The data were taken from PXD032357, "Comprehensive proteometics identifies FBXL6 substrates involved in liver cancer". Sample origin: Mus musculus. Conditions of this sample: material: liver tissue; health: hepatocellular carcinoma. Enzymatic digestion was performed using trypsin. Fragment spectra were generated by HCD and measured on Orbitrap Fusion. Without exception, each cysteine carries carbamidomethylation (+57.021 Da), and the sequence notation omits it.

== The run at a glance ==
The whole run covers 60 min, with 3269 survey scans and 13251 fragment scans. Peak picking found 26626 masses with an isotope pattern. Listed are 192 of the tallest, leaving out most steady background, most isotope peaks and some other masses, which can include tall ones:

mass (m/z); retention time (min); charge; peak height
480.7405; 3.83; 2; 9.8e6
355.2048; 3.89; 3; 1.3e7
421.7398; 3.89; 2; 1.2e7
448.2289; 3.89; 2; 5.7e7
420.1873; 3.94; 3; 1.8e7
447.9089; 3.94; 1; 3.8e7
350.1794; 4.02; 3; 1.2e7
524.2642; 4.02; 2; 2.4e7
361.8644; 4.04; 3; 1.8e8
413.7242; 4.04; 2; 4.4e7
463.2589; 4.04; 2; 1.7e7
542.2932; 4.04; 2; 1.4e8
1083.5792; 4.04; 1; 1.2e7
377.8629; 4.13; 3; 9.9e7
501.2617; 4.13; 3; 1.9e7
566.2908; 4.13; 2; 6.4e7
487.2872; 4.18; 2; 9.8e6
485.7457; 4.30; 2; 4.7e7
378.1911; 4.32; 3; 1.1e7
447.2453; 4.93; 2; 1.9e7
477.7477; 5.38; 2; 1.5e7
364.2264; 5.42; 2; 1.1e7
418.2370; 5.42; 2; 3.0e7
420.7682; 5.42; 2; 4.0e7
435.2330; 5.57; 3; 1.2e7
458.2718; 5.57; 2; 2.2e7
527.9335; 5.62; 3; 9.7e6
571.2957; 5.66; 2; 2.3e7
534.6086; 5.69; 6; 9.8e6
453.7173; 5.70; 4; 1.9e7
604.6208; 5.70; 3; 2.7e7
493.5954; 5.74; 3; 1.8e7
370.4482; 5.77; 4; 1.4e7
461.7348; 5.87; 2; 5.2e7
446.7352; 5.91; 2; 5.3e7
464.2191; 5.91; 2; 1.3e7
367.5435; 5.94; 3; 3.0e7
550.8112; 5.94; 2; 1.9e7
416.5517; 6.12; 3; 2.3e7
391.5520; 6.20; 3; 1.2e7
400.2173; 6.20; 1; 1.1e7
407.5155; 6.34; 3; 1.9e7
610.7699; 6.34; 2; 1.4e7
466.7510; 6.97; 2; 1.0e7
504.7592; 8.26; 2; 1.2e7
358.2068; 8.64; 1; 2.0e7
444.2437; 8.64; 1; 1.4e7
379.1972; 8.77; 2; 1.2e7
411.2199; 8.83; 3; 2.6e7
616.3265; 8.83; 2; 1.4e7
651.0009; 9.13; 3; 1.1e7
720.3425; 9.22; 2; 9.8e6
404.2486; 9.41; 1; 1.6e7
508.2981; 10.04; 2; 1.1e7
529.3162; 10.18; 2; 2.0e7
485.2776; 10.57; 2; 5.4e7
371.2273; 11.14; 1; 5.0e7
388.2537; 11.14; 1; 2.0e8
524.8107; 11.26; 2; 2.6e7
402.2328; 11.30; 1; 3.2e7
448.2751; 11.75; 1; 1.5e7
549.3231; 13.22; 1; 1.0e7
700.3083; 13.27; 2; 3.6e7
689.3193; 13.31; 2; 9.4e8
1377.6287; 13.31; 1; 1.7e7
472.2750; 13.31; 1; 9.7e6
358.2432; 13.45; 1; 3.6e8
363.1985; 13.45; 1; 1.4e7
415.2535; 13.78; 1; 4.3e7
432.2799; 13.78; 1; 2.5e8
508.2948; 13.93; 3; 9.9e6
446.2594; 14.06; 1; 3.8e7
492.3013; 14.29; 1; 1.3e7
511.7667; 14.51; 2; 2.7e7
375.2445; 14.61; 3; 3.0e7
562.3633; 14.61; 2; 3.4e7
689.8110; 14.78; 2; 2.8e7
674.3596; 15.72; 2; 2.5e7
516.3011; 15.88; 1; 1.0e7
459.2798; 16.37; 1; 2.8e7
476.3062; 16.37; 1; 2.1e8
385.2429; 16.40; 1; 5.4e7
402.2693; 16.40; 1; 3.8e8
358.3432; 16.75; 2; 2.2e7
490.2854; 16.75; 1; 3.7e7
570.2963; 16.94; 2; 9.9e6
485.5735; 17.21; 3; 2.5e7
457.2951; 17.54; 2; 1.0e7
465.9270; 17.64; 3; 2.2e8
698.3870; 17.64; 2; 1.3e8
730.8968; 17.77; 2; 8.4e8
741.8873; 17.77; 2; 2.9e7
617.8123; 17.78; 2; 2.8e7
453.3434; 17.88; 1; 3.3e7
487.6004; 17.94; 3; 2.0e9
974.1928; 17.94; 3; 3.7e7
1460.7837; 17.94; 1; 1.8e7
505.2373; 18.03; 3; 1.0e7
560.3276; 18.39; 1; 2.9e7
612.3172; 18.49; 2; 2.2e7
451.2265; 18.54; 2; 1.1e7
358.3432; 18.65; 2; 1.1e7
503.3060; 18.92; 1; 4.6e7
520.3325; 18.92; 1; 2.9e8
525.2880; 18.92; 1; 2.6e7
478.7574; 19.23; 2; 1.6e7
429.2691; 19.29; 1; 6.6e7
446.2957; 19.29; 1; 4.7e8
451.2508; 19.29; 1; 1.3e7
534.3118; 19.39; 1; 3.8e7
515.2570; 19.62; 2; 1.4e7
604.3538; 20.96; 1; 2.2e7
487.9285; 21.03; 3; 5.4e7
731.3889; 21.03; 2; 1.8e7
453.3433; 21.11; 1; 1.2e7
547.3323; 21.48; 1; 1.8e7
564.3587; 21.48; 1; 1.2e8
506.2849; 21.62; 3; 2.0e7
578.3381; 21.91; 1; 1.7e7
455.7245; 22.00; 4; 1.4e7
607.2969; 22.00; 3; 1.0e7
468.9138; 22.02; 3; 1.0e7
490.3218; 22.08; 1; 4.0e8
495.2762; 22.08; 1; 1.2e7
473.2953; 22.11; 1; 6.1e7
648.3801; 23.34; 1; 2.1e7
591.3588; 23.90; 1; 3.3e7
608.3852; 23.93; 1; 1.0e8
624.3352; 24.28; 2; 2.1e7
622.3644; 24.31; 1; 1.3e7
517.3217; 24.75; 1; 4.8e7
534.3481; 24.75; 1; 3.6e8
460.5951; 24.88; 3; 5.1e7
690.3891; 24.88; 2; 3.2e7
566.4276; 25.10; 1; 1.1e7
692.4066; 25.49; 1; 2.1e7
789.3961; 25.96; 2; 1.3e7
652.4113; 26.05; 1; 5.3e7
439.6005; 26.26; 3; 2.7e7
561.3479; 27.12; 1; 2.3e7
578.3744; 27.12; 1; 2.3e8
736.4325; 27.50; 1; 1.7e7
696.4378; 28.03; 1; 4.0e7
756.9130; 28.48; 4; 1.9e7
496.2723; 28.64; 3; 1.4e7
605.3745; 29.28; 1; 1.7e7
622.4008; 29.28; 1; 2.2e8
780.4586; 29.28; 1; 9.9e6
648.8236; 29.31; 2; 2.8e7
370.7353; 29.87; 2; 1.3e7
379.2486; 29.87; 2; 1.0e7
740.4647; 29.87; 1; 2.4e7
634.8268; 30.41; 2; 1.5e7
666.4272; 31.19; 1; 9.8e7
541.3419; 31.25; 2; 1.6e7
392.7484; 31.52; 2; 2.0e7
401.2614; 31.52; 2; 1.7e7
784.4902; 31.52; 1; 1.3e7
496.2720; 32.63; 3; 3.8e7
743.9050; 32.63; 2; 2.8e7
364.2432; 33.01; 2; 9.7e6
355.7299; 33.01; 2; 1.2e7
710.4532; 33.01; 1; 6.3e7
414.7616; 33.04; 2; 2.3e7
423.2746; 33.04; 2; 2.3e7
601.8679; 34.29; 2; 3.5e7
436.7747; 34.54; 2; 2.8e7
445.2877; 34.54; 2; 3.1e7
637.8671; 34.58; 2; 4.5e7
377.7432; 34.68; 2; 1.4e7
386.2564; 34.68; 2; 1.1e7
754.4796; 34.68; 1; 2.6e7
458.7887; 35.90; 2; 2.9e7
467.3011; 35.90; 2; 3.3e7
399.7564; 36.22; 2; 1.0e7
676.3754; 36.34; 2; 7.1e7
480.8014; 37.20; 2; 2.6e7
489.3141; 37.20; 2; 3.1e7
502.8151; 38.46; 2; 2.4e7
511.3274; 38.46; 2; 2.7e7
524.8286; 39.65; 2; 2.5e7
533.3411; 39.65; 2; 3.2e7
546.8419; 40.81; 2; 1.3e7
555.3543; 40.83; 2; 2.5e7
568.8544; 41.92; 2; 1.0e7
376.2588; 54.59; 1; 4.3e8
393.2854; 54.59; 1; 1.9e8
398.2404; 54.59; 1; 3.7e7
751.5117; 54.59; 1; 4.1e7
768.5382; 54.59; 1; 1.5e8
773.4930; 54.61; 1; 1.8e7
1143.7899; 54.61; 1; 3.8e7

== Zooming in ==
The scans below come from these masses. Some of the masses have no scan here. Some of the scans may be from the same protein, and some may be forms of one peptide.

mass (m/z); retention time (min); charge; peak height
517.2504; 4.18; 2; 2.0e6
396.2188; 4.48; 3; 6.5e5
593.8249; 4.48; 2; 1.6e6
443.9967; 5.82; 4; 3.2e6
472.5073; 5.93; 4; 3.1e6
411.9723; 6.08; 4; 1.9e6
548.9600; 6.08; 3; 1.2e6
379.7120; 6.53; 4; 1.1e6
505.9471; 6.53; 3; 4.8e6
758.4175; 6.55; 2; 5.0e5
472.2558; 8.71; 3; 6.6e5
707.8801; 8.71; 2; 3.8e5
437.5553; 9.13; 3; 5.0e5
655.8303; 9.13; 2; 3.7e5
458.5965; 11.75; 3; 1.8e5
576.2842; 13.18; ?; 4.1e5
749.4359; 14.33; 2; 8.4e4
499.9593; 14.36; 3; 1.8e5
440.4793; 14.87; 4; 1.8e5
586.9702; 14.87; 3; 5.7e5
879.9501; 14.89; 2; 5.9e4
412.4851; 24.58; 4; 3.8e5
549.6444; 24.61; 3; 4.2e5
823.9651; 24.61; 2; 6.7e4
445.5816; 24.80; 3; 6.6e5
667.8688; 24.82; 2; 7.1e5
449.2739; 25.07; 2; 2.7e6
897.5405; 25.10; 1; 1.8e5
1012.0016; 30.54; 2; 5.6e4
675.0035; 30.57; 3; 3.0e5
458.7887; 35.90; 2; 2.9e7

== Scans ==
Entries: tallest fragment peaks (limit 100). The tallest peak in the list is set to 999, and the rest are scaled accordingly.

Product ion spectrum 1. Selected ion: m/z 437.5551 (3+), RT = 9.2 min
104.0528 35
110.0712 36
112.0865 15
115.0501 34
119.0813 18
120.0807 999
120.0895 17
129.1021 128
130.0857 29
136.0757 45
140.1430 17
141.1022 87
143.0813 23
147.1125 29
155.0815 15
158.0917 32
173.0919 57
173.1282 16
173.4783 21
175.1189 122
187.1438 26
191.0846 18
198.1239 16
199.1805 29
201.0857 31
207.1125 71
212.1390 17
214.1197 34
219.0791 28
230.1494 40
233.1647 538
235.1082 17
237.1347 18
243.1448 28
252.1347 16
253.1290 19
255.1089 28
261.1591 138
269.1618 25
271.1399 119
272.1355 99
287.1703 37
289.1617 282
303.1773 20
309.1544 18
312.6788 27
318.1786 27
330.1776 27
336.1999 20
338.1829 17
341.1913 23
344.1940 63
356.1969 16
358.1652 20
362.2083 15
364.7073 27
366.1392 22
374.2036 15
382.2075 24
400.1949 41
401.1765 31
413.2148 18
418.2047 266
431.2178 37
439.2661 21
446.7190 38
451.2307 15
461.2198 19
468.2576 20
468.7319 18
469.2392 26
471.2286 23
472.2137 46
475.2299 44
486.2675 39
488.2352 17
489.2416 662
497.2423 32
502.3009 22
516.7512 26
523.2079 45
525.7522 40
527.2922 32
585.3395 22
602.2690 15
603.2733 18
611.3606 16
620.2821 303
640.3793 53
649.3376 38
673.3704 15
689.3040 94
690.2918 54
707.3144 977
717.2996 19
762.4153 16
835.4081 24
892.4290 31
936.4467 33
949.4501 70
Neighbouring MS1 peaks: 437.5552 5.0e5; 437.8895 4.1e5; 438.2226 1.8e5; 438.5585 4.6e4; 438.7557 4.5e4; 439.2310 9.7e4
Proposed peptides:
1. FLTK[GG]SMAENR (high)
Explained peaks:
- 175.1189: y1
- 289.1617: y2
- 418.2047: y3
- 489.2416: y4
- 620.2821: y5
- 707.3144: y6
- 949.4501: y7
- 475.2299: y7 2+
- 525.7522: y8 2+
- 261.1591: b2
- 362.2083: b3
- 158.0917: y1-NH3
- 272.1355: y2-NH3
- 400.1949: y3-H2O
- 401.1765: y3-NH3
- 471.2286: y4-H2O
- 472.2137: y4-NH3
- 602.2690: y5-H2O
- 689.3040: y6-H2O
- 690.2918: y6-NH3
- 516.7512: y8-H2O 2+
- 344.1940: b3-H2O
- 673.3704: b5-H2O
- 233.1647: a2
- 173.0919: int(AE-CO)
- 191.0846: int(SM-CO)
- 201.0857: int(AE)
- 219.0791: int(SM)
- 330.1776: int(K[GG]S)
- 461.2198: int(K[GG]SM)
- 104.0528: M immonium
- 112.0865: R-NH3 immonium
- 120.0807: F immonium

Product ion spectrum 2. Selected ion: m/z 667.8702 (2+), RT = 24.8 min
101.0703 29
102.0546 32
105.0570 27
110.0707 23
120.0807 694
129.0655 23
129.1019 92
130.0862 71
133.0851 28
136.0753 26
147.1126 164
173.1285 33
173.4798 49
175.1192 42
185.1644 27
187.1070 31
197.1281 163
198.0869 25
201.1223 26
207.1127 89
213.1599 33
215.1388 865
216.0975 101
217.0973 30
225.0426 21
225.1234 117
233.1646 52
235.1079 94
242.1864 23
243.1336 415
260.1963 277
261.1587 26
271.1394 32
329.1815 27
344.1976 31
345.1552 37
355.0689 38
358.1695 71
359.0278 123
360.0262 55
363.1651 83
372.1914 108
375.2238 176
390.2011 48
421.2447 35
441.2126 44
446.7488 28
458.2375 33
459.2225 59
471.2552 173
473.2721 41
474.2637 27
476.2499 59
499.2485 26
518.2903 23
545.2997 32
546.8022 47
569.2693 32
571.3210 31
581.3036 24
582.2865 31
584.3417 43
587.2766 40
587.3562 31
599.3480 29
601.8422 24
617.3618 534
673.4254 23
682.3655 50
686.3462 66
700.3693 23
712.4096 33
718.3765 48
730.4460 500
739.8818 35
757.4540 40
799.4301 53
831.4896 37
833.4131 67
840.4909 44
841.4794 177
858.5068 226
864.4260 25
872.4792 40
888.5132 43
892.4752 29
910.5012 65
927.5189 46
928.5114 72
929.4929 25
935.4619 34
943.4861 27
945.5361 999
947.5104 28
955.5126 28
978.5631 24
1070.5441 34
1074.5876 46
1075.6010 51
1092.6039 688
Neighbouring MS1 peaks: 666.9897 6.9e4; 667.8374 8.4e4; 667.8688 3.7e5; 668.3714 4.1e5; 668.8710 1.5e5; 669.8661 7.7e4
Proposed peptides:
1. ELFSQIK[GG]DLK (high)
Explained peaks:
- 147.1126: y1
- 260.1963: y2
- 375.2238: y3
- 617.3618: y4
- 730.4460: y5
- 858.5068: y6
- 945.5361: y7
- 473.2721: y7 2+
- 1092.6039: y8
- 546.8022: y8 2+
- 243.1336: b2
- 390.2011: b3
- 718.3765: b6
- 129.1019: y1-H2O
- 130.0862: y1-NH3
- 242.1864: y2-H2O
- 599.3480: y4-H2O
- 840.4909: y6-H2O
- 841.4794: y6-NH3
- 421.2447: y6-NH3 2+
- 927.5189: y7-H2O
- 928.5114: y7-NH3
- 1074.5876: y8-H2O
- 225.1234: b2-H2O
- 372.1914: b3-H2O
- 459.2225: b4-H2O
- 587.2766: b5-H2O
- 700.3693: b6-H2O
- 943.4861: b7-NH3
- 102.0546: a1
- 215.1388: a2
- 198.0869: int(SQ-H2O)
- 207.1127: int(FS-CO)
- 216.0975: int(SQ)
- 217.0973: int(FS-H2O)
- 233.1646: int(LF-CO)
- 235.1079: int(FS)
- 261.1587: int(LF)
- 329.1815: int(SQI)
- 345.1552: int(FSQ-H2O)
- 358.1695: int(K[GG]D)
- 363.1651: int(FSQ)
- 471.2552: int(IK[GG]D)
- 476.2499: int(LFSQ)
- 571.3210: int(SQIK[GG])
- 584.3417: int(IK[GG]DL)
- 101.0703: Q immonium
- 120.0807: F immonium

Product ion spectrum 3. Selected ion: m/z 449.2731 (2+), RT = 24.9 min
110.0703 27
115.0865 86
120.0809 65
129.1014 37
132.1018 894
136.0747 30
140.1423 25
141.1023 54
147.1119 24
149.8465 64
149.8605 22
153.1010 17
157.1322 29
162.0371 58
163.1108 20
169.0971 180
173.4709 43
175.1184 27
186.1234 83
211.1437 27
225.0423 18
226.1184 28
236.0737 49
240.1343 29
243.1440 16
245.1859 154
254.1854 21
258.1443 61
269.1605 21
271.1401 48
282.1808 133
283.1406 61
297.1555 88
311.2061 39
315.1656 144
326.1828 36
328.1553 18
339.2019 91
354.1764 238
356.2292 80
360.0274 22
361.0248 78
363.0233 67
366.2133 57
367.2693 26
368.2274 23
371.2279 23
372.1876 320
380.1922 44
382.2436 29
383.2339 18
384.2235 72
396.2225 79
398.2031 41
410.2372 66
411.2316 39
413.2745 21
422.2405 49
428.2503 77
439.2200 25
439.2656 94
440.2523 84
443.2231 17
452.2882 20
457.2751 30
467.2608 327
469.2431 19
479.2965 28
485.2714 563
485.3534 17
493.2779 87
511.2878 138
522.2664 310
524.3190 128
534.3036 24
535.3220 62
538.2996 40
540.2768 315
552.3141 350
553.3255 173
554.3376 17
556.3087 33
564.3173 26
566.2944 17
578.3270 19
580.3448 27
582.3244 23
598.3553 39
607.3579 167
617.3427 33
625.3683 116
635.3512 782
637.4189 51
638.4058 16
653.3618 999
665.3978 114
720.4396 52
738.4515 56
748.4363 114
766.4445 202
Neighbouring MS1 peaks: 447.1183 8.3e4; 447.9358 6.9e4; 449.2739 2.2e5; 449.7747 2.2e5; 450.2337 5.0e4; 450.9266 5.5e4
Proposed peptides:
1. EK[GG]IPAIL (high)
Explained peaks:
- 132.1018: y1
- 245.1859: y2
- 413.2745: y4
- 372.1876: b2
- 485.2714: b3
- 582.3244: b4
- 653.3618: b5
- 766.4445: b6
- 354.1764: b2-H2O
- 467.2608: b3-H2O
- 564.3173: b4-H2O
- 635.3512: b5-H2O
- 748.4363: b6-H2O
- 457.2751: a3
- 625.3683: a5
- 738.4515: a6
- 141.1023: int(PA-CO)
- 169.0971: int(PA)
- 211.1437: int(IP)
- 282.1808: int(IPA)
- 356.2292: int(K[GG]I)
- 524.3190: int(K[GG]IPA)

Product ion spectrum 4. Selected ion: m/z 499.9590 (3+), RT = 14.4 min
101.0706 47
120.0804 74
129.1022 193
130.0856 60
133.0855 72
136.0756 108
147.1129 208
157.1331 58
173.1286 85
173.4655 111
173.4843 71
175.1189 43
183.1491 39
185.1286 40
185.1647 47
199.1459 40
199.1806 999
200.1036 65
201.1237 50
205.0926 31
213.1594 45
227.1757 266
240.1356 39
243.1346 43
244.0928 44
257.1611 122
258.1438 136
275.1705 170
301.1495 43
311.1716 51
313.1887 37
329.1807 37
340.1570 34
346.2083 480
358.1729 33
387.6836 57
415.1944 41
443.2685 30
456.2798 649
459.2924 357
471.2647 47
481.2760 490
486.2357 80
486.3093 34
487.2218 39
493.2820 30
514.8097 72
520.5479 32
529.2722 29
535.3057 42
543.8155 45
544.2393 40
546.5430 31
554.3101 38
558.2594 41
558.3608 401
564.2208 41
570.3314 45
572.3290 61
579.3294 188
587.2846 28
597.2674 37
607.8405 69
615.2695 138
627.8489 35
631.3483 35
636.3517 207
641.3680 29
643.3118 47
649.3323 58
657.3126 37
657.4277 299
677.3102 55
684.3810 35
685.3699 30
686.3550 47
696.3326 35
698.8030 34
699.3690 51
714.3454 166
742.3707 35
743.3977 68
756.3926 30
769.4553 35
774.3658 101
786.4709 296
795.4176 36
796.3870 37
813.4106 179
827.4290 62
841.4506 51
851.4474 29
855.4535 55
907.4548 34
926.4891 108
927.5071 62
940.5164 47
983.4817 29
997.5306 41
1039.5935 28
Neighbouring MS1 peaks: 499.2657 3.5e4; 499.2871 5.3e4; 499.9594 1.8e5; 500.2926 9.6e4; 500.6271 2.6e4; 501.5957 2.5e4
Proposed peptides:
1. IIAGDK[GG]EVVIAQK (high)
Explained peaks:
- 147.1129: y1
- 275.1705: y2
- 346.2083: y3
- 459.2924: y4
- 558.3608: y5
- 657.4277: y6
- 786.4709: y7
- 514.8097: y8 2+
- 572.3290: y9 2+
- 636.3517: y11 2+
- 227.1757: b2
- 841.4506: b7
- 940.5164: b8
- 129.1022: y1-H2O
- 130.0856: y1-NH3
- 257.1611: y2-H2O
- 258.1438: y2-NH3
- 329.1807: y3-NH3
- 769.4553: y7-NH3
- 684.3810: y12-NH3 2+
- 199.1806: a2
- 157.1331: int(IA-CO)
- 185.1286: int(IA)
- 185.1647: int(VI-CO)
- 199.1459: int(VV)
- 200.1036: int(AQ)
- 213.1594: int(VI)
- 244.0928: int(AGD)
- 313.1887: int(IAQ)
- 358.1729: int(DK[GG])
- 415.1944: int(GDK[GG])
- 544.2393: int(GDK[GG]E)
- 101.0706: Q immonium

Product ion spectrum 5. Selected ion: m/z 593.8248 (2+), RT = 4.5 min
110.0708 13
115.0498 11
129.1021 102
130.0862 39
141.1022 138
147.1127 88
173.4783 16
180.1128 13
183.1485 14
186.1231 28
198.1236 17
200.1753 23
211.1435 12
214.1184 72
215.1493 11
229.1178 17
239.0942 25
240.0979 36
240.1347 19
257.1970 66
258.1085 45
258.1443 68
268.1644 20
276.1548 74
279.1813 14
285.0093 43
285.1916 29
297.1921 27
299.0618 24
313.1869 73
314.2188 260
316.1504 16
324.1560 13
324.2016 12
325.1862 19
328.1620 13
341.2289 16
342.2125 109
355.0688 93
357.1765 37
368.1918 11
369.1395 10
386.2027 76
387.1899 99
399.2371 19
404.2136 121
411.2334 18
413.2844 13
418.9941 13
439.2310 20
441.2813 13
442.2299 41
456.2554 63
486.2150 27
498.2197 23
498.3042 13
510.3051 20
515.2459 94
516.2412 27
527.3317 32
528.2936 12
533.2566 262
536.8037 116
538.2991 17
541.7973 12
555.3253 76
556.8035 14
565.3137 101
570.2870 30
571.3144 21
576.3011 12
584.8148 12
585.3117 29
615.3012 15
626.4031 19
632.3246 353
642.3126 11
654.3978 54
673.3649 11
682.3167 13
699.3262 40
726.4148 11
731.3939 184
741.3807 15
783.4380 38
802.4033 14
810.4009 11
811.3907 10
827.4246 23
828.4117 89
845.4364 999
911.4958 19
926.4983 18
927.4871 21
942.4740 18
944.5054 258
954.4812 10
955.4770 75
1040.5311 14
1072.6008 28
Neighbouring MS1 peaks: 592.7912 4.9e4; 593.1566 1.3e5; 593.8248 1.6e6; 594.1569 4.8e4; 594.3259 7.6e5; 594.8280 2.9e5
Proposed peptides:
1. K[GG]VNVVEQEK (high)
Explained peaks:
- 147.1127: y1
- 276.1548: y2
- 404.2136: y3
- 533.2566: y4
- 632.3246: y5
- 731.3939: y6
- 845.4364: y7
- 944.5054: y8
- 342.2125: b2
- 456.2554: b3
- 555.3253: b4
- 654.3978: b5
- 783.4380: b6
- 911.4958: b7
- 1040.5311: b8
- 129.1021: y1-H2O
- 130.0862: y1-NH3
- 258.1443: y2-H2O
- 386.2027: y3-H2O
- 387.1899: y3-NH3
- 515.2459: y4-H2O
- 615.3012: y5-NH3
- 827.4246: y7-H2O
- 828.4117: y7-NH3
- 926.4983: y8-H2O
- 927.4871: y8-NH3
- 324.2016: b2-H2O
- 325.1862: b2-NH3
- 439.2310: b3-NH3
- 538.2991: b4-NH3
- 215.1493: a1
- 314.2188: a2
- 527.3317: a4
- 626.4031: a5
- 584.8148: p-H2O 2+
- 585.3117: p-NH3 2+
- 186.1231: int(VN-CO)
- 214.1184: int(VN)
- 229.1178: int(VE)
- 240.0979: int(EQ-H2O)
- 258.1085: int(EQ)
- 313.1869: int(VNV)
- 357.1765: int(VEQ)
- 442.2299: int(NVVE)

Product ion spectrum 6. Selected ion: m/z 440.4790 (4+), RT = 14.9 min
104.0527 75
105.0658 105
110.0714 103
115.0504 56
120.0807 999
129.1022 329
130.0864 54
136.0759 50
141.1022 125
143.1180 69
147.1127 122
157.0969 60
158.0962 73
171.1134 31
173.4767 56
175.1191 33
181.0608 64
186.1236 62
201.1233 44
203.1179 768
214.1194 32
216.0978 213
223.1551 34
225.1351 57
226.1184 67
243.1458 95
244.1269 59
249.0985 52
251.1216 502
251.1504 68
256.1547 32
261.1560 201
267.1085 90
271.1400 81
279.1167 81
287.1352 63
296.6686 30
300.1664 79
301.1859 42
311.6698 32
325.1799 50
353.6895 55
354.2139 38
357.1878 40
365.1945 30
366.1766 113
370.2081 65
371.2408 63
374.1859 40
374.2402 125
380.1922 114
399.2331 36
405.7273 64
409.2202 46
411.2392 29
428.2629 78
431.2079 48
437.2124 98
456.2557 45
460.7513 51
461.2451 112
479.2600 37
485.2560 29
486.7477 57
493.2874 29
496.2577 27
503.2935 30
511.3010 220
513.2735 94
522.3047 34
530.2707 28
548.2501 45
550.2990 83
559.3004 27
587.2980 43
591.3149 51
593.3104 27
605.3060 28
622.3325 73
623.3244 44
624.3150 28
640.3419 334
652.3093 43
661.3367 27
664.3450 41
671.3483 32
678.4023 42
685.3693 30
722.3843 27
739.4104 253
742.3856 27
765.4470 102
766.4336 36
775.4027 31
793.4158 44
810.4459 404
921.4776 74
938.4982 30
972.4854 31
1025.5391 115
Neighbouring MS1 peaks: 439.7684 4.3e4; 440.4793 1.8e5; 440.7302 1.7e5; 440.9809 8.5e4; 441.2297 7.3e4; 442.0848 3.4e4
Proposed peptides:
1. FMGK[GG]GVSQAVEHINK (high)
Explained peaks:
- 147.1127: y1
- 261.1560: y2
- 374.2402: y3
- 511.3010: y4
- 256.1547: y4 2+
- 640.3419: y5
- 214.1194: y5 3+
- 739.4104: y6
- 370.2081: y6 2+
- 810.4459: y7
- 405.7273: y7 2+
- 938.4982: y8
- 1025.5391: y9
- 513.2735: y9 2+
- 591.3149: y11 2+
- 279.1167: b2
- 129.1022: y1-H2O
- 130.0864: y1-NH3
- 243.1458: y2-H2O
- 244.1269: y2-NH3
- 493.2874: y4-H2O
- 622.3325: y5-H2O
- 311.6698: y5-H2O 2+
- 722.3843: y6-NH3
- 793.4158: y7-NH3
- 921.4776: y8-NH3
- 460.7513: y8-H2O 2+
- 461.2451: y8-NH3 2+
- 251.1216: a2
- 143.1180: int(AV-CO)
- 157.0969: int(GV)
- 171.1134: int(AV)
- 216.0978: int(SQ)
- 223.1551: int(HI-CO)
- 249.0985: int(EH-H2O)
- 251.1504: int(HI)
- 267.1085: int(EH)
- 287.1352: int(SQA)
- 300.1664: int(GK[GG])
- 357.1878: int(GK[GG]G)
- 365.1945: int(HIN)
- 366.1766: int(VEH)
- 380.1922: int(EHI)
- 399.2331: int(K[GG]GV)
- 431.2079: int(MGK[GG])
- 437.2124: int(AVEH)
- 456.2557: int(GK[GG]GV)
- 479.2600: int(VEHI)
- 104.0527: M immonium
- 110.0714: H immonium
- 120.0807: F immonium

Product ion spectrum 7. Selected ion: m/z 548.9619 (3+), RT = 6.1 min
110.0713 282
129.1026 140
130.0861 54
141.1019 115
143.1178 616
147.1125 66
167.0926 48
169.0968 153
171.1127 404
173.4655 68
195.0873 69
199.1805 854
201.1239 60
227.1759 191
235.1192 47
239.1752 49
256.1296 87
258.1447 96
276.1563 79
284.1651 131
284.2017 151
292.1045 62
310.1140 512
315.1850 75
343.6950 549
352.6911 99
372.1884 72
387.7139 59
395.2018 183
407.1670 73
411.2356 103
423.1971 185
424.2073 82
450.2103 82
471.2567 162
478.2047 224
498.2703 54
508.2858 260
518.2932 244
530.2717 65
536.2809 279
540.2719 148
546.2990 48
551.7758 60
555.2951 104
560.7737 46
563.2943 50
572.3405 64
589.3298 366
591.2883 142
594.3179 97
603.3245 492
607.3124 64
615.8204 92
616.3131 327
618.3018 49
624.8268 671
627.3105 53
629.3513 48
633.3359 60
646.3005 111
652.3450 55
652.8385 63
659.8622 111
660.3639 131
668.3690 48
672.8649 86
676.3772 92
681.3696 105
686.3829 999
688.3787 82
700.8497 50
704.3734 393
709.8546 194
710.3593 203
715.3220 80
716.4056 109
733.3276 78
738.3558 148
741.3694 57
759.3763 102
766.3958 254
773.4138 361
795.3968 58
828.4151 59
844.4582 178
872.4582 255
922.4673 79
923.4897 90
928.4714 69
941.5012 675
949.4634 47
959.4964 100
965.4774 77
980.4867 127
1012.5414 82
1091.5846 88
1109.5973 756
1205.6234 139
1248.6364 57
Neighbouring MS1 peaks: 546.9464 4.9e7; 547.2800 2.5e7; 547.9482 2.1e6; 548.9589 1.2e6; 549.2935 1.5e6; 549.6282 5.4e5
Proposed peptides:
1. LLDGHPAPASPAK[GG]EK (high)
Explained peaks:
- 147.1125: y1
- 276.1563: y2
- 518.2932: y3
- 589.3298: y4
- 686.3829: y5
- 343.6950: y5 2+
- 773.4138: y6
- 844.4582: y7
- 941.5012: y8
- 471.2567: y8 2+
- 1012.5414: y9
- 1109.5973: y10
- 555.2951: y10 2+
- 652.3450: y12 2+
- 709.8546: y13 2+
- 766.3958: y14 2+
- 227.1759: b2
- 536.2809: b5
- 633.3359: b6
- 704.3734: b7
- 352.6911: b7 2+
- 872.4582: b9
- 959.4964: b10
- 129.1026: y1-H2O
- 130.0861: y1-NH3
- 258.1447: y2-H2O
- 668.3690: y5-H2O
- 923.4897: y8-H2O
- 1091.5846: y10-H2O
- 546.2990: y10-H2O 2+
- 700.8497: y13-H2O 2+
- 741.3694: b14-NH3 2+
- 199.1805: a2
- 508.2858: a5
- 676.3772: a7
- 141.1019: int(PA-CO)
- 167.0926: int(GH-CO)
- 169.0968: int(PA)
- 195.0873: int(GH)
- 235.1192: int(HP)
- 256.1296: int(PAS)
- 310.1140: int(DGH)
- 372.1884: int(K[GG]E)
- 407.1670: int(DGHP)
- 411.2356: int(PAK[GG])
- 423.1971: int(LDGH)
- 498.2703: int(SPAK[GG])
- 110.0713: H immonium
- 710.3593: y13 2+ isotope

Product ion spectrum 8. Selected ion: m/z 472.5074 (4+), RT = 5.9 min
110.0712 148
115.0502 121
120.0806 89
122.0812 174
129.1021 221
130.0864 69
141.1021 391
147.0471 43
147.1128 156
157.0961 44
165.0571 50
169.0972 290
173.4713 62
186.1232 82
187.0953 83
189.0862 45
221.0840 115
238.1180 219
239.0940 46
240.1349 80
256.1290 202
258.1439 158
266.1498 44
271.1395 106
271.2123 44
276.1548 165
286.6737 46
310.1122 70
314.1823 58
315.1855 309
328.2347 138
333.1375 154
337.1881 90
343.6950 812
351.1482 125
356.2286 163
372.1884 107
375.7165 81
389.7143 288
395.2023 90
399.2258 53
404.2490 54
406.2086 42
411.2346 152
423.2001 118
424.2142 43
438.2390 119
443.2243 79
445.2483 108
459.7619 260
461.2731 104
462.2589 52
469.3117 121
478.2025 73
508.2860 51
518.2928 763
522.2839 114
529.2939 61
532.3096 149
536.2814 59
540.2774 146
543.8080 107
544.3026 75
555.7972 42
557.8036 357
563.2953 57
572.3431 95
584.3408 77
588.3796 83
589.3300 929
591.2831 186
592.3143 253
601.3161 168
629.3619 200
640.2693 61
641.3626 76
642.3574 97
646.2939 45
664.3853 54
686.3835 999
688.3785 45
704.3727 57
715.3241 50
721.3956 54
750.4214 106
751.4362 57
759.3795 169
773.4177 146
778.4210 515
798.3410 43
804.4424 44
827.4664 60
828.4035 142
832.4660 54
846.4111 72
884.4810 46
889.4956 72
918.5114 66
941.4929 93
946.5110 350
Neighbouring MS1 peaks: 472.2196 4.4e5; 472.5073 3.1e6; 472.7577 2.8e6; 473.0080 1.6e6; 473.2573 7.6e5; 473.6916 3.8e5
Proposed peptides:
1. K[GG]LLDGHPAPASPAK[GG]EK (low)
Explained peaks:
- 147.1128: y1
- 276.1548: y2
- 518.2928: y3
- 589.3300: y4
- 686.3835: y5
- 343.6950: y5 2+
- 773.4177: y6
- 356.2286: b2
- 469.3117: b3
- 584.3408: b4
- 641.3626: b5
- 778.4210: b6
- 389.7143: b6 2+
- 438.2390: b7 2+
- 946.5110: b8
- 522.2839: b9 2+
- 557.8036: b10 2+
- 601.3161: b11 2+
- 129.1021: y1-H2O
- 130.0864: y1-NH3
- 258.1439: y2-H2O
- 592.3143: b11-H2O 2+
- 328.2347: a2
- 750.4214: a6
- 918.5114: a8
- 141.1021: int(PA-CO)
- 169.0972: int(PA)
- 238.1180: int(PAS-H2O)
- 240.1349: int(APA)
- 256.1290: int(PAS)
- 266.1498: int(PAP)
- 310.1122: int(DGH)
- 314.1823: int(AK[GG])
- 337.1881: int(PAPA)
- 372.1884: int(K[GG]E)
- 399.2258: int(LLDG)
- 411.2346: int(PAK[GG])
- 423.2001: int(LDGH)
- 443.2243: int(AK[GG]E)
- 540.2774: int(PAK[GG]E)
- 110.0712: H immonium

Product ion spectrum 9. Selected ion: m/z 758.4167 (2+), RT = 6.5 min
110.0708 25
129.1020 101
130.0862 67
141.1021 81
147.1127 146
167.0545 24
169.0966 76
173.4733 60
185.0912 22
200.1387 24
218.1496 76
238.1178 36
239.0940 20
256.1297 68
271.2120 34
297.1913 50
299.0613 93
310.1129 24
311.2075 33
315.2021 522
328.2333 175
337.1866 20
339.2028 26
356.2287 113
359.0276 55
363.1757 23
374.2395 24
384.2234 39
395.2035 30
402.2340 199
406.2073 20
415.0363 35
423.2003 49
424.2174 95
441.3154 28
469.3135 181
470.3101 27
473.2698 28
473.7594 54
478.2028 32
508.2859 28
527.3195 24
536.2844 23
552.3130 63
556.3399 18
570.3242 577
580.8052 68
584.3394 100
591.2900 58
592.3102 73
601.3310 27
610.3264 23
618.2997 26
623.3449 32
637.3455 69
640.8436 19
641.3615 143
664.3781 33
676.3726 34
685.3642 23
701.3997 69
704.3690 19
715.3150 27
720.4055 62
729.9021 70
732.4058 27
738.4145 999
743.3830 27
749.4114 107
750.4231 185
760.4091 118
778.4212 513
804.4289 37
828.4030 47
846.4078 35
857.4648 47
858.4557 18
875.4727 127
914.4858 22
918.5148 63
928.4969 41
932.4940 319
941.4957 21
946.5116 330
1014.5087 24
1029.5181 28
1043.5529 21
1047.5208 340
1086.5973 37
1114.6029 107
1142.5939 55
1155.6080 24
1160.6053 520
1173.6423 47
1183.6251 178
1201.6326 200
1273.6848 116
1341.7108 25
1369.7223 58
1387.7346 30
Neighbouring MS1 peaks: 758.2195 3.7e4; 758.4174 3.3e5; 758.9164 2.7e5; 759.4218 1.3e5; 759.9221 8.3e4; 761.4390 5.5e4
Proposed peptides:
1. K[GG]LLDGHPAPASPAK (high)
Explained peaks:
- 147.1127: y1
- 218.1496: y2
- 315.2021: y3
- 402.2340: y4
- 473.2698: y5
- 570.3242: y6
- 738.4145: y8
- 932.4940: y10
- 1047.5208: y11
- 1160.6053: y12
- 580.8052: y12 2+
- 1273.6848: y13
- 637.3455: y13 2+
- 356.2287: b2
- 469.3135: b3
- 584.3394: b4
- 641.3615: b5
- 778.4212: b6
- 875.4727: b7
- 946.5116: b8
- 473.7594: b8 2+
- 1043.5529: b9
- 1114.6029: b10
- 1201.6326: b11
- 1369.7223: b13
- 685.3642: b13 2+
- 129.1020: y1-H2O
- 130.0862: y1-NH3
- 200.1387: y2-H2O
- 297.1913: y3-H2O
- 384.2234: y4-H2O
- 552.3130: y6-H2O
- 720.4055: y8-H2O
- 914.4858: y10-H2O
- 1029.5181: y11-H2O
- 1142.5939: y12-H2O
- 339.2028: b2-NH3
- 623.3449: b5-H2O
- 760.4091: b6-H2O
- 857.4648: b7-H2O
- 928.4969: b8-H2O
- 1183.6251: b11-H2O
- 592.3102: b11-H2O 2+
- 640.8436: b12-H2O 2+
- 328.2333: a2
- 441.3154: a3
- 750.4231: a6
- 918.5148: a8
- 1086.5973: a10
- 1173.6423: a11
- 749.4114: p-H2O 2+
- 141.1021: int(PA-CO)
- 169.0966: int(PA)
- 185.0912: int(SP)
- 238.1178: int(PAS-H2O)
- 256.1297: int(PAS)
- 310.1129: int(DGH)
- 337.1866: int(PAPA)
- 363.1757: int(GHPA)
- 423.2003: int(LDGH)
- 424.2174: int(PAPAS)
- 110.0708: H immonium

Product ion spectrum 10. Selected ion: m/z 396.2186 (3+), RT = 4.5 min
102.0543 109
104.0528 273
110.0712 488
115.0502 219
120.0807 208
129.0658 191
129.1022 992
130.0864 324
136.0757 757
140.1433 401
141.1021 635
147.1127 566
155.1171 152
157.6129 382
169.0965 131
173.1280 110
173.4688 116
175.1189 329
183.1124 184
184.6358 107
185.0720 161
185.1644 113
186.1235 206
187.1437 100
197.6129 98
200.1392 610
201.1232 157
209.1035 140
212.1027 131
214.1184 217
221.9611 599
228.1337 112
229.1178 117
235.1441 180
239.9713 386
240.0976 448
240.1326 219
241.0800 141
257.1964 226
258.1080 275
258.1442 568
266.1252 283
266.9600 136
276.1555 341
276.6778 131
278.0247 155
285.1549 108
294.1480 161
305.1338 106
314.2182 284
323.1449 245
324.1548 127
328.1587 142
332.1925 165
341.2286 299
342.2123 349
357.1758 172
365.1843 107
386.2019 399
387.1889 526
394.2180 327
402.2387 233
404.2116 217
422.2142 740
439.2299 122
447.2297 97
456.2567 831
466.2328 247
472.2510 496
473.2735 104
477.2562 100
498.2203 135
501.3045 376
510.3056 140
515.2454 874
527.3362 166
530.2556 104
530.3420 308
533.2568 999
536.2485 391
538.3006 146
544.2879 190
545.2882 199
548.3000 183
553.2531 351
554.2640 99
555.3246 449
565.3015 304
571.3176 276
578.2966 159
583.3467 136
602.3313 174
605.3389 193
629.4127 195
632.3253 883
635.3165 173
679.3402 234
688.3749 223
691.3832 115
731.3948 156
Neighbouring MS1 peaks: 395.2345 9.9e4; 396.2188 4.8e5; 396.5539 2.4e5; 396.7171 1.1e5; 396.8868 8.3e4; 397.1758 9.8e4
The same neutral mass as scan 5, in a different charge state and at about the same time. The peaks in common include scan 5's b3, b4, y1, y2, y3, y4, y5 and y6.
Proposed peptides:
1. K[GG]VNVVEQEK (high)
Explained peaks:
- 147.1127: y1
- 276.1555: y2
- 404.2116: y3
- 533.2568: y4
- 632.3253: y5
- 731.3948: y6
- 342.2123: b2
- 456.2567: b3
- 555.3246: b4
- 129.1022: y1-H2O
- 130.0864: y1-NH3
- 258.1442: y2-H2O
- 386.2019: y3-H2O
- 387.1889: y3-NH3
- 515.2454: y4-H2O
- 439.2299: b3-NH3
- 538.3006: b4-NH3
- 314.2182: a2
- 357.1758: int(VEQ)
- 102.0543: E immonium

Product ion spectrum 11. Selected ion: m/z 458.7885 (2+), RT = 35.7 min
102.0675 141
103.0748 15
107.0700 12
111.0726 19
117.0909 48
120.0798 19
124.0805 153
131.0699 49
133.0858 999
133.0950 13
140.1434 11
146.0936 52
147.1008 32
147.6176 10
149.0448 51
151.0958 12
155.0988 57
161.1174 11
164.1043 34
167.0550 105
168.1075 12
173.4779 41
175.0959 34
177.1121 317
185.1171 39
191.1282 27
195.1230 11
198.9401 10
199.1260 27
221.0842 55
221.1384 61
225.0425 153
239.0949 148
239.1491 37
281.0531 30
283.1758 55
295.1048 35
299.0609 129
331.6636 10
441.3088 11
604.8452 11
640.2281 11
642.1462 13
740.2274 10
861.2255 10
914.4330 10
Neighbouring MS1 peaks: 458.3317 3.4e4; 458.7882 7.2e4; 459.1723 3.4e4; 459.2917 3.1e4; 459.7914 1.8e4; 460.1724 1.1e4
Proposed peptides: no confident match

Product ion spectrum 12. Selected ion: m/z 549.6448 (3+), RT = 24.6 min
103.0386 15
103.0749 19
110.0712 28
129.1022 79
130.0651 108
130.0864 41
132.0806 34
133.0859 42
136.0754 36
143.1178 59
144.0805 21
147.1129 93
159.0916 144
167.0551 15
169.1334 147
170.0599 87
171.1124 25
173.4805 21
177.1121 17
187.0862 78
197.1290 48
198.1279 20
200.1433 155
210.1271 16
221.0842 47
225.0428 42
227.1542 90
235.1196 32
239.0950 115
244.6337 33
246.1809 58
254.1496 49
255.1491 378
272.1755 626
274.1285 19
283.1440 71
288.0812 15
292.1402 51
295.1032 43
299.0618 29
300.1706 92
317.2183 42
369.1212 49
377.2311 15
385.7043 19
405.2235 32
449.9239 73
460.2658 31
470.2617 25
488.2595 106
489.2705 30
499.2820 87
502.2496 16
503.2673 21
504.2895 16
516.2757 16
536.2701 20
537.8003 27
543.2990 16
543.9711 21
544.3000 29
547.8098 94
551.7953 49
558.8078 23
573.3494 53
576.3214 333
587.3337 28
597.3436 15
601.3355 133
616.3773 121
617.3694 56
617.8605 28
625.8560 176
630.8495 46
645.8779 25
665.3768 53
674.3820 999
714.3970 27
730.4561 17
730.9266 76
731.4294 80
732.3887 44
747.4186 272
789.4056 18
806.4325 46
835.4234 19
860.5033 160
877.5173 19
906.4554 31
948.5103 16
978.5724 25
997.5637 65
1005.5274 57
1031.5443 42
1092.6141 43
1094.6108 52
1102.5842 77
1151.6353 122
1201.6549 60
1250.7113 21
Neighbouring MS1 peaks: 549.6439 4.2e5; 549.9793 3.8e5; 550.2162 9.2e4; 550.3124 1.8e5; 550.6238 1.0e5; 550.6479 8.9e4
Proposed peptides:
1. WLPVGPHIMGK[GG]AVK (high)
Explained peaks:
- 147.1129: y1
- 246.1809: y2
- 317.2183: y3
- 616.3773: y5
- 747.4186: y6
- 860.5033: y7
- 997.5637: y8
- 499.2820: y8 2+
- 1094.6108: y9
- 547.8098: y9 2+
- 1151.6353: y10
- 576.3214: y10 2+
- 1250.7113: y11
- 625.8560: y11 2+
- 674.3820: y12 2+
- 449.9239: y12 3+
- 730.9266: y13 2+
- 300.1706: b2
- 1031.5443: b9
- 516.2757: b9 2+
- 129.1022: y1-H2O
- 130.0864: y1-NH3
- 272.1755: a2
- 543.9711: p-NH3 3+
- 143.1178: int(AV-CO)
- 169.1334: int(PV-CO)
- 171.1124: int(AV)
- 197.1290: int(PV)
- 235.1196: int(PH)
- 254.1496: int(PVG)
- 292.1402: int(GPH)
- 405.2235: int(GPHI)
- 488.2595: int(PVGPH)
- 110.0712: H immonium
- 159.0916: W immonium
- 731.4294: y13 2+ isotope

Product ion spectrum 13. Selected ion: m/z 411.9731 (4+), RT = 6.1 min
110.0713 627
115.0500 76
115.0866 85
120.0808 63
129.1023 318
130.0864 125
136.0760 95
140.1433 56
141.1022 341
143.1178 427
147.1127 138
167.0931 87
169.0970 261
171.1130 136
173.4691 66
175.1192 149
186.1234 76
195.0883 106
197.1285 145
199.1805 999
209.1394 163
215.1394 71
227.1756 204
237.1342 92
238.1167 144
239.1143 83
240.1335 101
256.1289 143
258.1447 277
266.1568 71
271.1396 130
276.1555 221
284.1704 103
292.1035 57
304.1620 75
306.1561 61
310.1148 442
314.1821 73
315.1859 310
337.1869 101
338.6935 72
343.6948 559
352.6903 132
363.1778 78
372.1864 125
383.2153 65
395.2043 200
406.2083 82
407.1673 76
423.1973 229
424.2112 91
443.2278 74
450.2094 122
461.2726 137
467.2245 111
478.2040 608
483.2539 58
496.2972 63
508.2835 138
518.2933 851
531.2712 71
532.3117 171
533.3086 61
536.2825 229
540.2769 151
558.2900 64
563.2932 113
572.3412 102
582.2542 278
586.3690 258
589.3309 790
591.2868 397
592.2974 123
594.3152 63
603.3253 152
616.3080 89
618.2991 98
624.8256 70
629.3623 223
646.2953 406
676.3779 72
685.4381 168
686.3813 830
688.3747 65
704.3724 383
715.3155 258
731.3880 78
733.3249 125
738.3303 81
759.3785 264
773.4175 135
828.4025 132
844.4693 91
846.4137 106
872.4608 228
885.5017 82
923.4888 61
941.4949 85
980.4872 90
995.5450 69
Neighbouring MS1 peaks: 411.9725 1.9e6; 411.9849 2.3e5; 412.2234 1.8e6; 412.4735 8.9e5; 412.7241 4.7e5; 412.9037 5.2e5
Same neutral mass as scan 7, in a different charge state and at about the same time. Recurring here: scan 7's b9, y1, y2, y3, y4, y5, y5 2+ and y6.
Proposed peptides:
1. LLDGHPAPASPAK[GG]EK (high)
Explained peaks:
- 147.1127: y1
- 276.1555: y2
- 518.2933: y3
- 589.3309: y4
- 686.3813: y5
- 343.6948: y5 2+
- 773.4175: y6
- 227.1756: b2
- 536.2825: b5
- 704.3724: b7
- 352.6903: b7 2+
- 872.4608: b9
- 129.1023: y1-H2O
- 130.0864: y1-NH3
- 258.1447: y2-H2O
- 923.4888: y8-H2O
- 199.1805: a2
- 676.3779: a7
- 844.4693: a9
- 238.1167: int(PAS-H2O)
- 240.1335: int(APA)
- 256.1289: int(PAS)
- 306.1561: int(HPA)
- 310.1148: int(DGH)
- 337.1869: int(PAPA)
- 363.1778: int(GHPA)
- 407.1673: int(DGHP)
- 423.1973: int(LDGH)
- 443.2278: int(AK[GG]E)
- 540.2769: int(PAK[GG]E)
- 110.0713: H immonium

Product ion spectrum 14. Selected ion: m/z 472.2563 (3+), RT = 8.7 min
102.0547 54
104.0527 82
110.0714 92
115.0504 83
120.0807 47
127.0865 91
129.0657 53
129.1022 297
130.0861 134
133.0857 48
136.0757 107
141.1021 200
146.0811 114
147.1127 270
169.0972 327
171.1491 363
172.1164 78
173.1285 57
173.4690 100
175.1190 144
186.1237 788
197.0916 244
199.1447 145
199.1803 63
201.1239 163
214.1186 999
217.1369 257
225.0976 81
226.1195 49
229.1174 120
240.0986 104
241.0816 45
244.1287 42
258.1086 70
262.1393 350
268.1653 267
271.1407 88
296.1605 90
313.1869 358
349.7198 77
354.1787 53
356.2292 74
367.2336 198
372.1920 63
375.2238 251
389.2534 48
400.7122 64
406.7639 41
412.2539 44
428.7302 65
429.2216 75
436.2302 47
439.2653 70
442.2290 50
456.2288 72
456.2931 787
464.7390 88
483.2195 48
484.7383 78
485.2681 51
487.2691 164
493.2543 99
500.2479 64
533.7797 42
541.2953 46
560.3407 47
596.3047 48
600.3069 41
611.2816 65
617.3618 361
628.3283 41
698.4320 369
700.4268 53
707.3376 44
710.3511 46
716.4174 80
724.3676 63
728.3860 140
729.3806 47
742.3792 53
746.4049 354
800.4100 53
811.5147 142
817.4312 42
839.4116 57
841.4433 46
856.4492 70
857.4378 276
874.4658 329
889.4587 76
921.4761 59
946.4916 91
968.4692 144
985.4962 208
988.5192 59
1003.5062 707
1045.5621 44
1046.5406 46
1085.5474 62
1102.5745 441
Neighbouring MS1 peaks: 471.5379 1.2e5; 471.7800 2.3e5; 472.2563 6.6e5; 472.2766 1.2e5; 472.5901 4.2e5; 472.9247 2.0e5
Proposed peptides:
1. VNVVEQEK[GG]IDK (high)
Explained peaks:
- 147.1127: y1
- 262.1393: y2
- 375.2238: y3
- 617.3618: y4
- 746.4049: y5
- 874.4658: y6
- 1003.5062: y7
- 1102.5745: y8
- 214.1186: b2
- 313.1869: b3
- 412.2539: b4
- 541.2953: b5
- 129.1022: y1-H2O
- 130.0861: y1-NH3
- 244.1287: y2-H2O
- 729.3806: y5-NH3
- 856.4492: y6-H2O
- 857.4378: y6-NH3
- 428.7302: y6-H2O 2+
- 429.2216: y6-NH3 2+
- 985.4962: y7-H2O
- 493.2543: y7-H2O 2+
- 1085.5474: y8-NH3
- 197.0916: b2-NH3
- 296.1605: b3-NH3
- 186.1237: a2
- 171.1491: int(VV-CO)
- 199.1447: int(VV)
- 201.1239: int(VE-CO)
- 229.1174: int(VE)
- 240.0986: int(EQ-H2O)
- 258.1086: int(EQ)
- 356.2292: int(K[GG]I)
- 442.2290: int(NVVE)
- 485.2681: int(EK[GG]I)
- 500.2479: int(QEK[GG])
- 102.0547: E immonium

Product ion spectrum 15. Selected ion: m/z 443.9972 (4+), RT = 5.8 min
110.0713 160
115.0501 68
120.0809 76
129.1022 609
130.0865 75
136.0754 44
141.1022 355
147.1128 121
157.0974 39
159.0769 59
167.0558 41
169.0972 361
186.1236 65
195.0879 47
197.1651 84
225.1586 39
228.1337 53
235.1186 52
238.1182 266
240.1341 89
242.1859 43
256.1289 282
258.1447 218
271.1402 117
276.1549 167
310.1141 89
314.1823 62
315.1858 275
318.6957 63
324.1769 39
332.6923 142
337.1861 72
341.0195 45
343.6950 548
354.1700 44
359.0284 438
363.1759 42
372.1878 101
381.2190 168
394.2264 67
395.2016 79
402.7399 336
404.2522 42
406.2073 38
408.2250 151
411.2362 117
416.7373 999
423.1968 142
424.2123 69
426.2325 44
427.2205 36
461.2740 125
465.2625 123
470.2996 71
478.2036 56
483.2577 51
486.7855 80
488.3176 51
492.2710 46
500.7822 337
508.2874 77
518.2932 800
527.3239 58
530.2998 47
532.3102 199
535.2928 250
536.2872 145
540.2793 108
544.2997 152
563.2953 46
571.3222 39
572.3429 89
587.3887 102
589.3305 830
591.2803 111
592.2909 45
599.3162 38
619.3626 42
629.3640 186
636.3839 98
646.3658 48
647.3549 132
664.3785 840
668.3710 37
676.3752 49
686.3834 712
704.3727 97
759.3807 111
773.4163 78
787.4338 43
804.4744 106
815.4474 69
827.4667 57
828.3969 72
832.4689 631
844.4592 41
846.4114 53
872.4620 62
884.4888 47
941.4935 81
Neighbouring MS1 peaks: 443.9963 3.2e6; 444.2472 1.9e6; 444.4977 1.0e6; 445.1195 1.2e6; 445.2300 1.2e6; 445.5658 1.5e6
Compared with scan 7, this peptide measures about 128.10 Da heavier. The peaks in common include scan 7's y1, y2, y3, y4, y5, y5 2+, y6 and y7. Shifted by that mass, divided by the ion's charge: scan 7's b5 to 664.3785 (b6 here), b7 to 832.4689 (b8 here), b7 2+ to 416.7373 (b8 2+ here).
Proposed peptides:
1. KLLDGHPAPASPAK[GG]EK (high)
Explained peaks:
- 147.1128: y1
- 276.1549: y2
- 518.2932: y3
- 589.3305: y4
- 686.3834: y5
- 343.6950: y5 2+
- 773.4163: y6
- 844.4592: y7
- 242.1859: b2
- 470.2996: b4
- 527.3239: b5
- 664.3785: b6
- 332.6923: b6 2+
- 381.2190: b7 2+
- 832.4689: b8
- 416.7373: b8 2+
- 465.2625: b9 2+
- 500.7822: b10 2+
- 544.2997: b11 2+
- 129.1022: y1-H2O
- 130.0865: y1-NH3
- 258.1447: y2-H2O
- 571.3222: y4-H2O
- 668.3710: y5-H2O
- 225.1586: b2-NH3
- 646.3658: b6-H2O
- 647.3549: b6-NH3
- 324.1769: b6-NH3 2+
- 815.4474: b8-NH3
- 408.2250: b8-NH3 2+
- 492.2710: b10-NH3 2+
- 535.2928: b11-H2O 2+
- 636.3839: a6
- 804.4744: a8
- 141.1022: int(PA-CO)
- 159.0769: int(AS)
- 169.0972: int(PA)
- 195.0879: int(GH)
- 235.1186: int(HP)
- 238.1182: int(PAS-H2O)
- 240.1341: int(APA)
- 256.1289: int(PAS)
- 310.1141: int(DGH)
- 314.1823: int(AK[GG])
- 337.1861: int(PAPA)
- 363.1759: int(GHPA)
- 372.1878: int(K[GG]E)
- 411.2362: int(PAK[GG])
- 423.1968: int(LDGH)
- 540.2793: int(PAK[GG]E)
- 110.0713: H immonium

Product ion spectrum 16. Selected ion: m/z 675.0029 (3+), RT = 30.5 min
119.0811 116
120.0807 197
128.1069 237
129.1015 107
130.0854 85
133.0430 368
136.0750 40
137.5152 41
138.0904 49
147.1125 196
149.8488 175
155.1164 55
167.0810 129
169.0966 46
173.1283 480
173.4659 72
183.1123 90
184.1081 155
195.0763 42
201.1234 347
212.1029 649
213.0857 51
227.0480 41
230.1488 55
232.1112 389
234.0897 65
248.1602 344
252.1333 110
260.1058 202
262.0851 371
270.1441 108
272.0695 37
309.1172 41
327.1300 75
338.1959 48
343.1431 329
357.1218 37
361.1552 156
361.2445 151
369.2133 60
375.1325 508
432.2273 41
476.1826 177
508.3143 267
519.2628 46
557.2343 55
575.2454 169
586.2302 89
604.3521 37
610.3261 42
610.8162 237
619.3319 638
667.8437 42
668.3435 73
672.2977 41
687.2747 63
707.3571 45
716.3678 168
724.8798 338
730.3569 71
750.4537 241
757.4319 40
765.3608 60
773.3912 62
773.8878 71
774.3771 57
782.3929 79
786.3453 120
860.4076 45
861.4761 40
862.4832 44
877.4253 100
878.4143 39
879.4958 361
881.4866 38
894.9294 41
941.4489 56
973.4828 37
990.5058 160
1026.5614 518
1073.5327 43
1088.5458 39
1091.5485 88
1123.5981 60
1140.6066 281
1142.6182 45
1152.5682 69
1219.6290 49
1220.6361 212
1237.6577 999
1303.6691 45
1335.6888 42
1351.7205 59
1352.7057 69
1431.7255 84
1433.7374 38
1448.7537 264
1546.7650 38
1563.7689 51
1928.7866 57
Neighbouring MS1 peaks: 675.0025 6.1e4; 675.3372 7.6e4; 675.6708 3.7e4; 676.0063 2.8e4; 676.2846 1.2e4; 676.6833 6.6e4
Proposed peptides:
1. VTCVDPNPNFEK[GG]FLTK (high)
Explained peaks:
- 147.1125: y1
- 248.1602: y2
- 361.2445: y3
- 508.3143: y4
- 750.4537: y5
- 879.4958: y6
- 1026.5614: y7
- 1140.6066: y8
- 1237.6577: y9
- 619.3319: y9 2+
- 1448.7537: y11
- 724.8798: y11 2+
- 1563.7689: y12
- 782.3929: y12 2+
- 201.1234: b2
- 361.1552: b3
- 575.2454: b5
- 672.2977: b6
- 786.3453: b7
- 129.1015: y1-H2O
- 130.0854: y1-NH3
- 230.1488: y2-H2O
- 861.4761: y6-H2O
- 1220.6361: y9-NH3
- 610.3261: y9-H2O 2+
- 610.8162: y9-NH3 2+
- 667.8437: y10-NH3 2+
- 1431.7255: y11-NH3
- 716.3678: y11-NH3 2+
- 1546.7650: y12-NH3
- 773.3912: y12-H2O 2+
- 773.8878: y12-NH3 2+
- 183.1123: b2-H2O
- 343.1431: b3-H2O
- 557.2343: b5-H2O
- 173.1283: a2
- 184.1081: int(PN-CO)
- 212.1029: int(PN)
- 213.0857: int(DP)
- 232.1112: int(CV-CO)
- 234.0897: int(TC-CO)
- 260.1058: int(CV)
- 262.0851: int(TC)
- 327.1300: int(DPN)
- 375.1325: int(CVD)
- 476.1826: int(TCVD)
- 730.3569: int(PNFEK[GG])
- 877.4253: int(PNFEK[GG]F)
- 120.0807: F immonium
- 133.0430: C(cam) immonium
- 862.4832: y6-H2O isotope

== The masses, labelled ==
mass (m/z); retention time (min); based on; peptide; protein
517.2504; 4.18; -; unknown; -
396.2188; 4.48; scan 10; K[GG]VNVVEQEK; Eno1
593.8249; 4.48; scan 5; K[GG]VNVVEQEK; Eno1
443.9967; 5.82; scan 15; KLLDGHPAPASPAK[GG]EK; Tmem176b
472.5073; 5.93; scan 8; K[GG]LLDGHPAPASPAK[GG]EK (only a guess); Tmem176b, if the peptide is right
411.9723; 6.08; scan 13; LLDGHPAPASPAK[GG]EK; Tmem176b
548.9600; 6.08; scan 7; LLDGHPAPASPAK[GG]EK; Tmem176b
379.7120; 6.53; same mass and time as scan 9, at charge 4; K[GG]LLDGHPAPASPAK; Tmem176b
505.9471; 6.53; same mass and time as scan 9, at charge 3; K[GG]LLDGHPAPASPAK; Tmem176b
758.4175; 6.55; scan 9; K[GG]LLDGHPAPASPAK; Tmem176b
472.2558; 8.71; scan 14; VNVVEQEK[GG]IDK; Eno1
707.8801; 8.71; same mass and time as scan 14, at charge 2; VNVVEQEK[GG]IDK; Eno1
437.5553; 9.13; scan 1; FLTK[GG]SMAENR; Tmt1b
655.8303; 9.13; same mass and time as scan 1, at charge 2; FLTK[GG]SMAENR; Tmt1b
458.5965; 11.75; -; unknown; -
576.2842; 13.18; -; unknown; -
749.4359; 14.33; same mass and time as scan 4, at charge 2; IIAGDK[GG]EVVIAQK; Sec31a
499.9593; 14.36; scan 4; IIAGDK[GG]EVVIAQK; Sec31a
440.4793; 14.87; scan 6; FMGK[GG]GVSQAVEHINK; Eno1
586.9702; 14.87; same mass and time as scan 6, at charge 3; FMGK[GG]GVSQAVEHINK; Eno1
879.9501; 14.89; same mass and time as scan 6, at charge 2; FMGK[GG]GVSQAVEHINK; Eno1
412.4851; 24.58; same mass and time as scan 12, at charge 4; WLPVGPHIMGK[GG]AVK; Tmt1b
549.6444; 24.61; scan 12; WLPVGPHIMGK[GG]AVK; Tmt1b
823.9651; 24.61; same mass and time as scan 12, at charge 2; WLPVGPHIMGK[GG]AVK; Tmt1b
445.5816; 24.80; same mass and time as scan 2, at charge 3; ELFSQIK[GG]DLK; Tmt1b
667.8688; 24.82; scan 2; ELFSQIK[GG]DLK; Tmt1b
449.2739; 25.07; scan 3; EK[GG]IPAIL; Tmem176b
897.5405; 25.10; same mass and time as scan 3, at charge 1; EK[GG]IPAIL; Tmem176b
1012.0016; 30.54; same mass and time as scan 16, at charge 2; VTCVDPNPNFEK[GG]FLTK; Tmt1b
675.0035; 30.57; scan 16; VTCVDPNPNFEK[GG]FLTK; Tmt1b
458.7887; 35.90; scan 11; probably a PEG-type polymer or detergent, one of a series with steps of C2H4O; -

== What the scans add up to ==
- Scans 1, 2, 12 and 16: 4 peptides of Thiol S-methyltransferase TMT1B (Tmt1b, Q9DD20). These scans cover residues 57-66, 94-115 and 231-244 of its 244 residues.
- Scans 3, 7, 9, 13 and 15: 4 peptides of Transmembrane protein 176B (Tmem176b, Q9R1Q6). These scans cover residues 243-263 of its 263 residues. Scan 8 may belong here too.
- Scans 5, 6, 10 and 14: 3 peptides of Alpha-enolase (Eno1, P17182). These scans cover residues 57-71 and 81-92 of its 434 residues.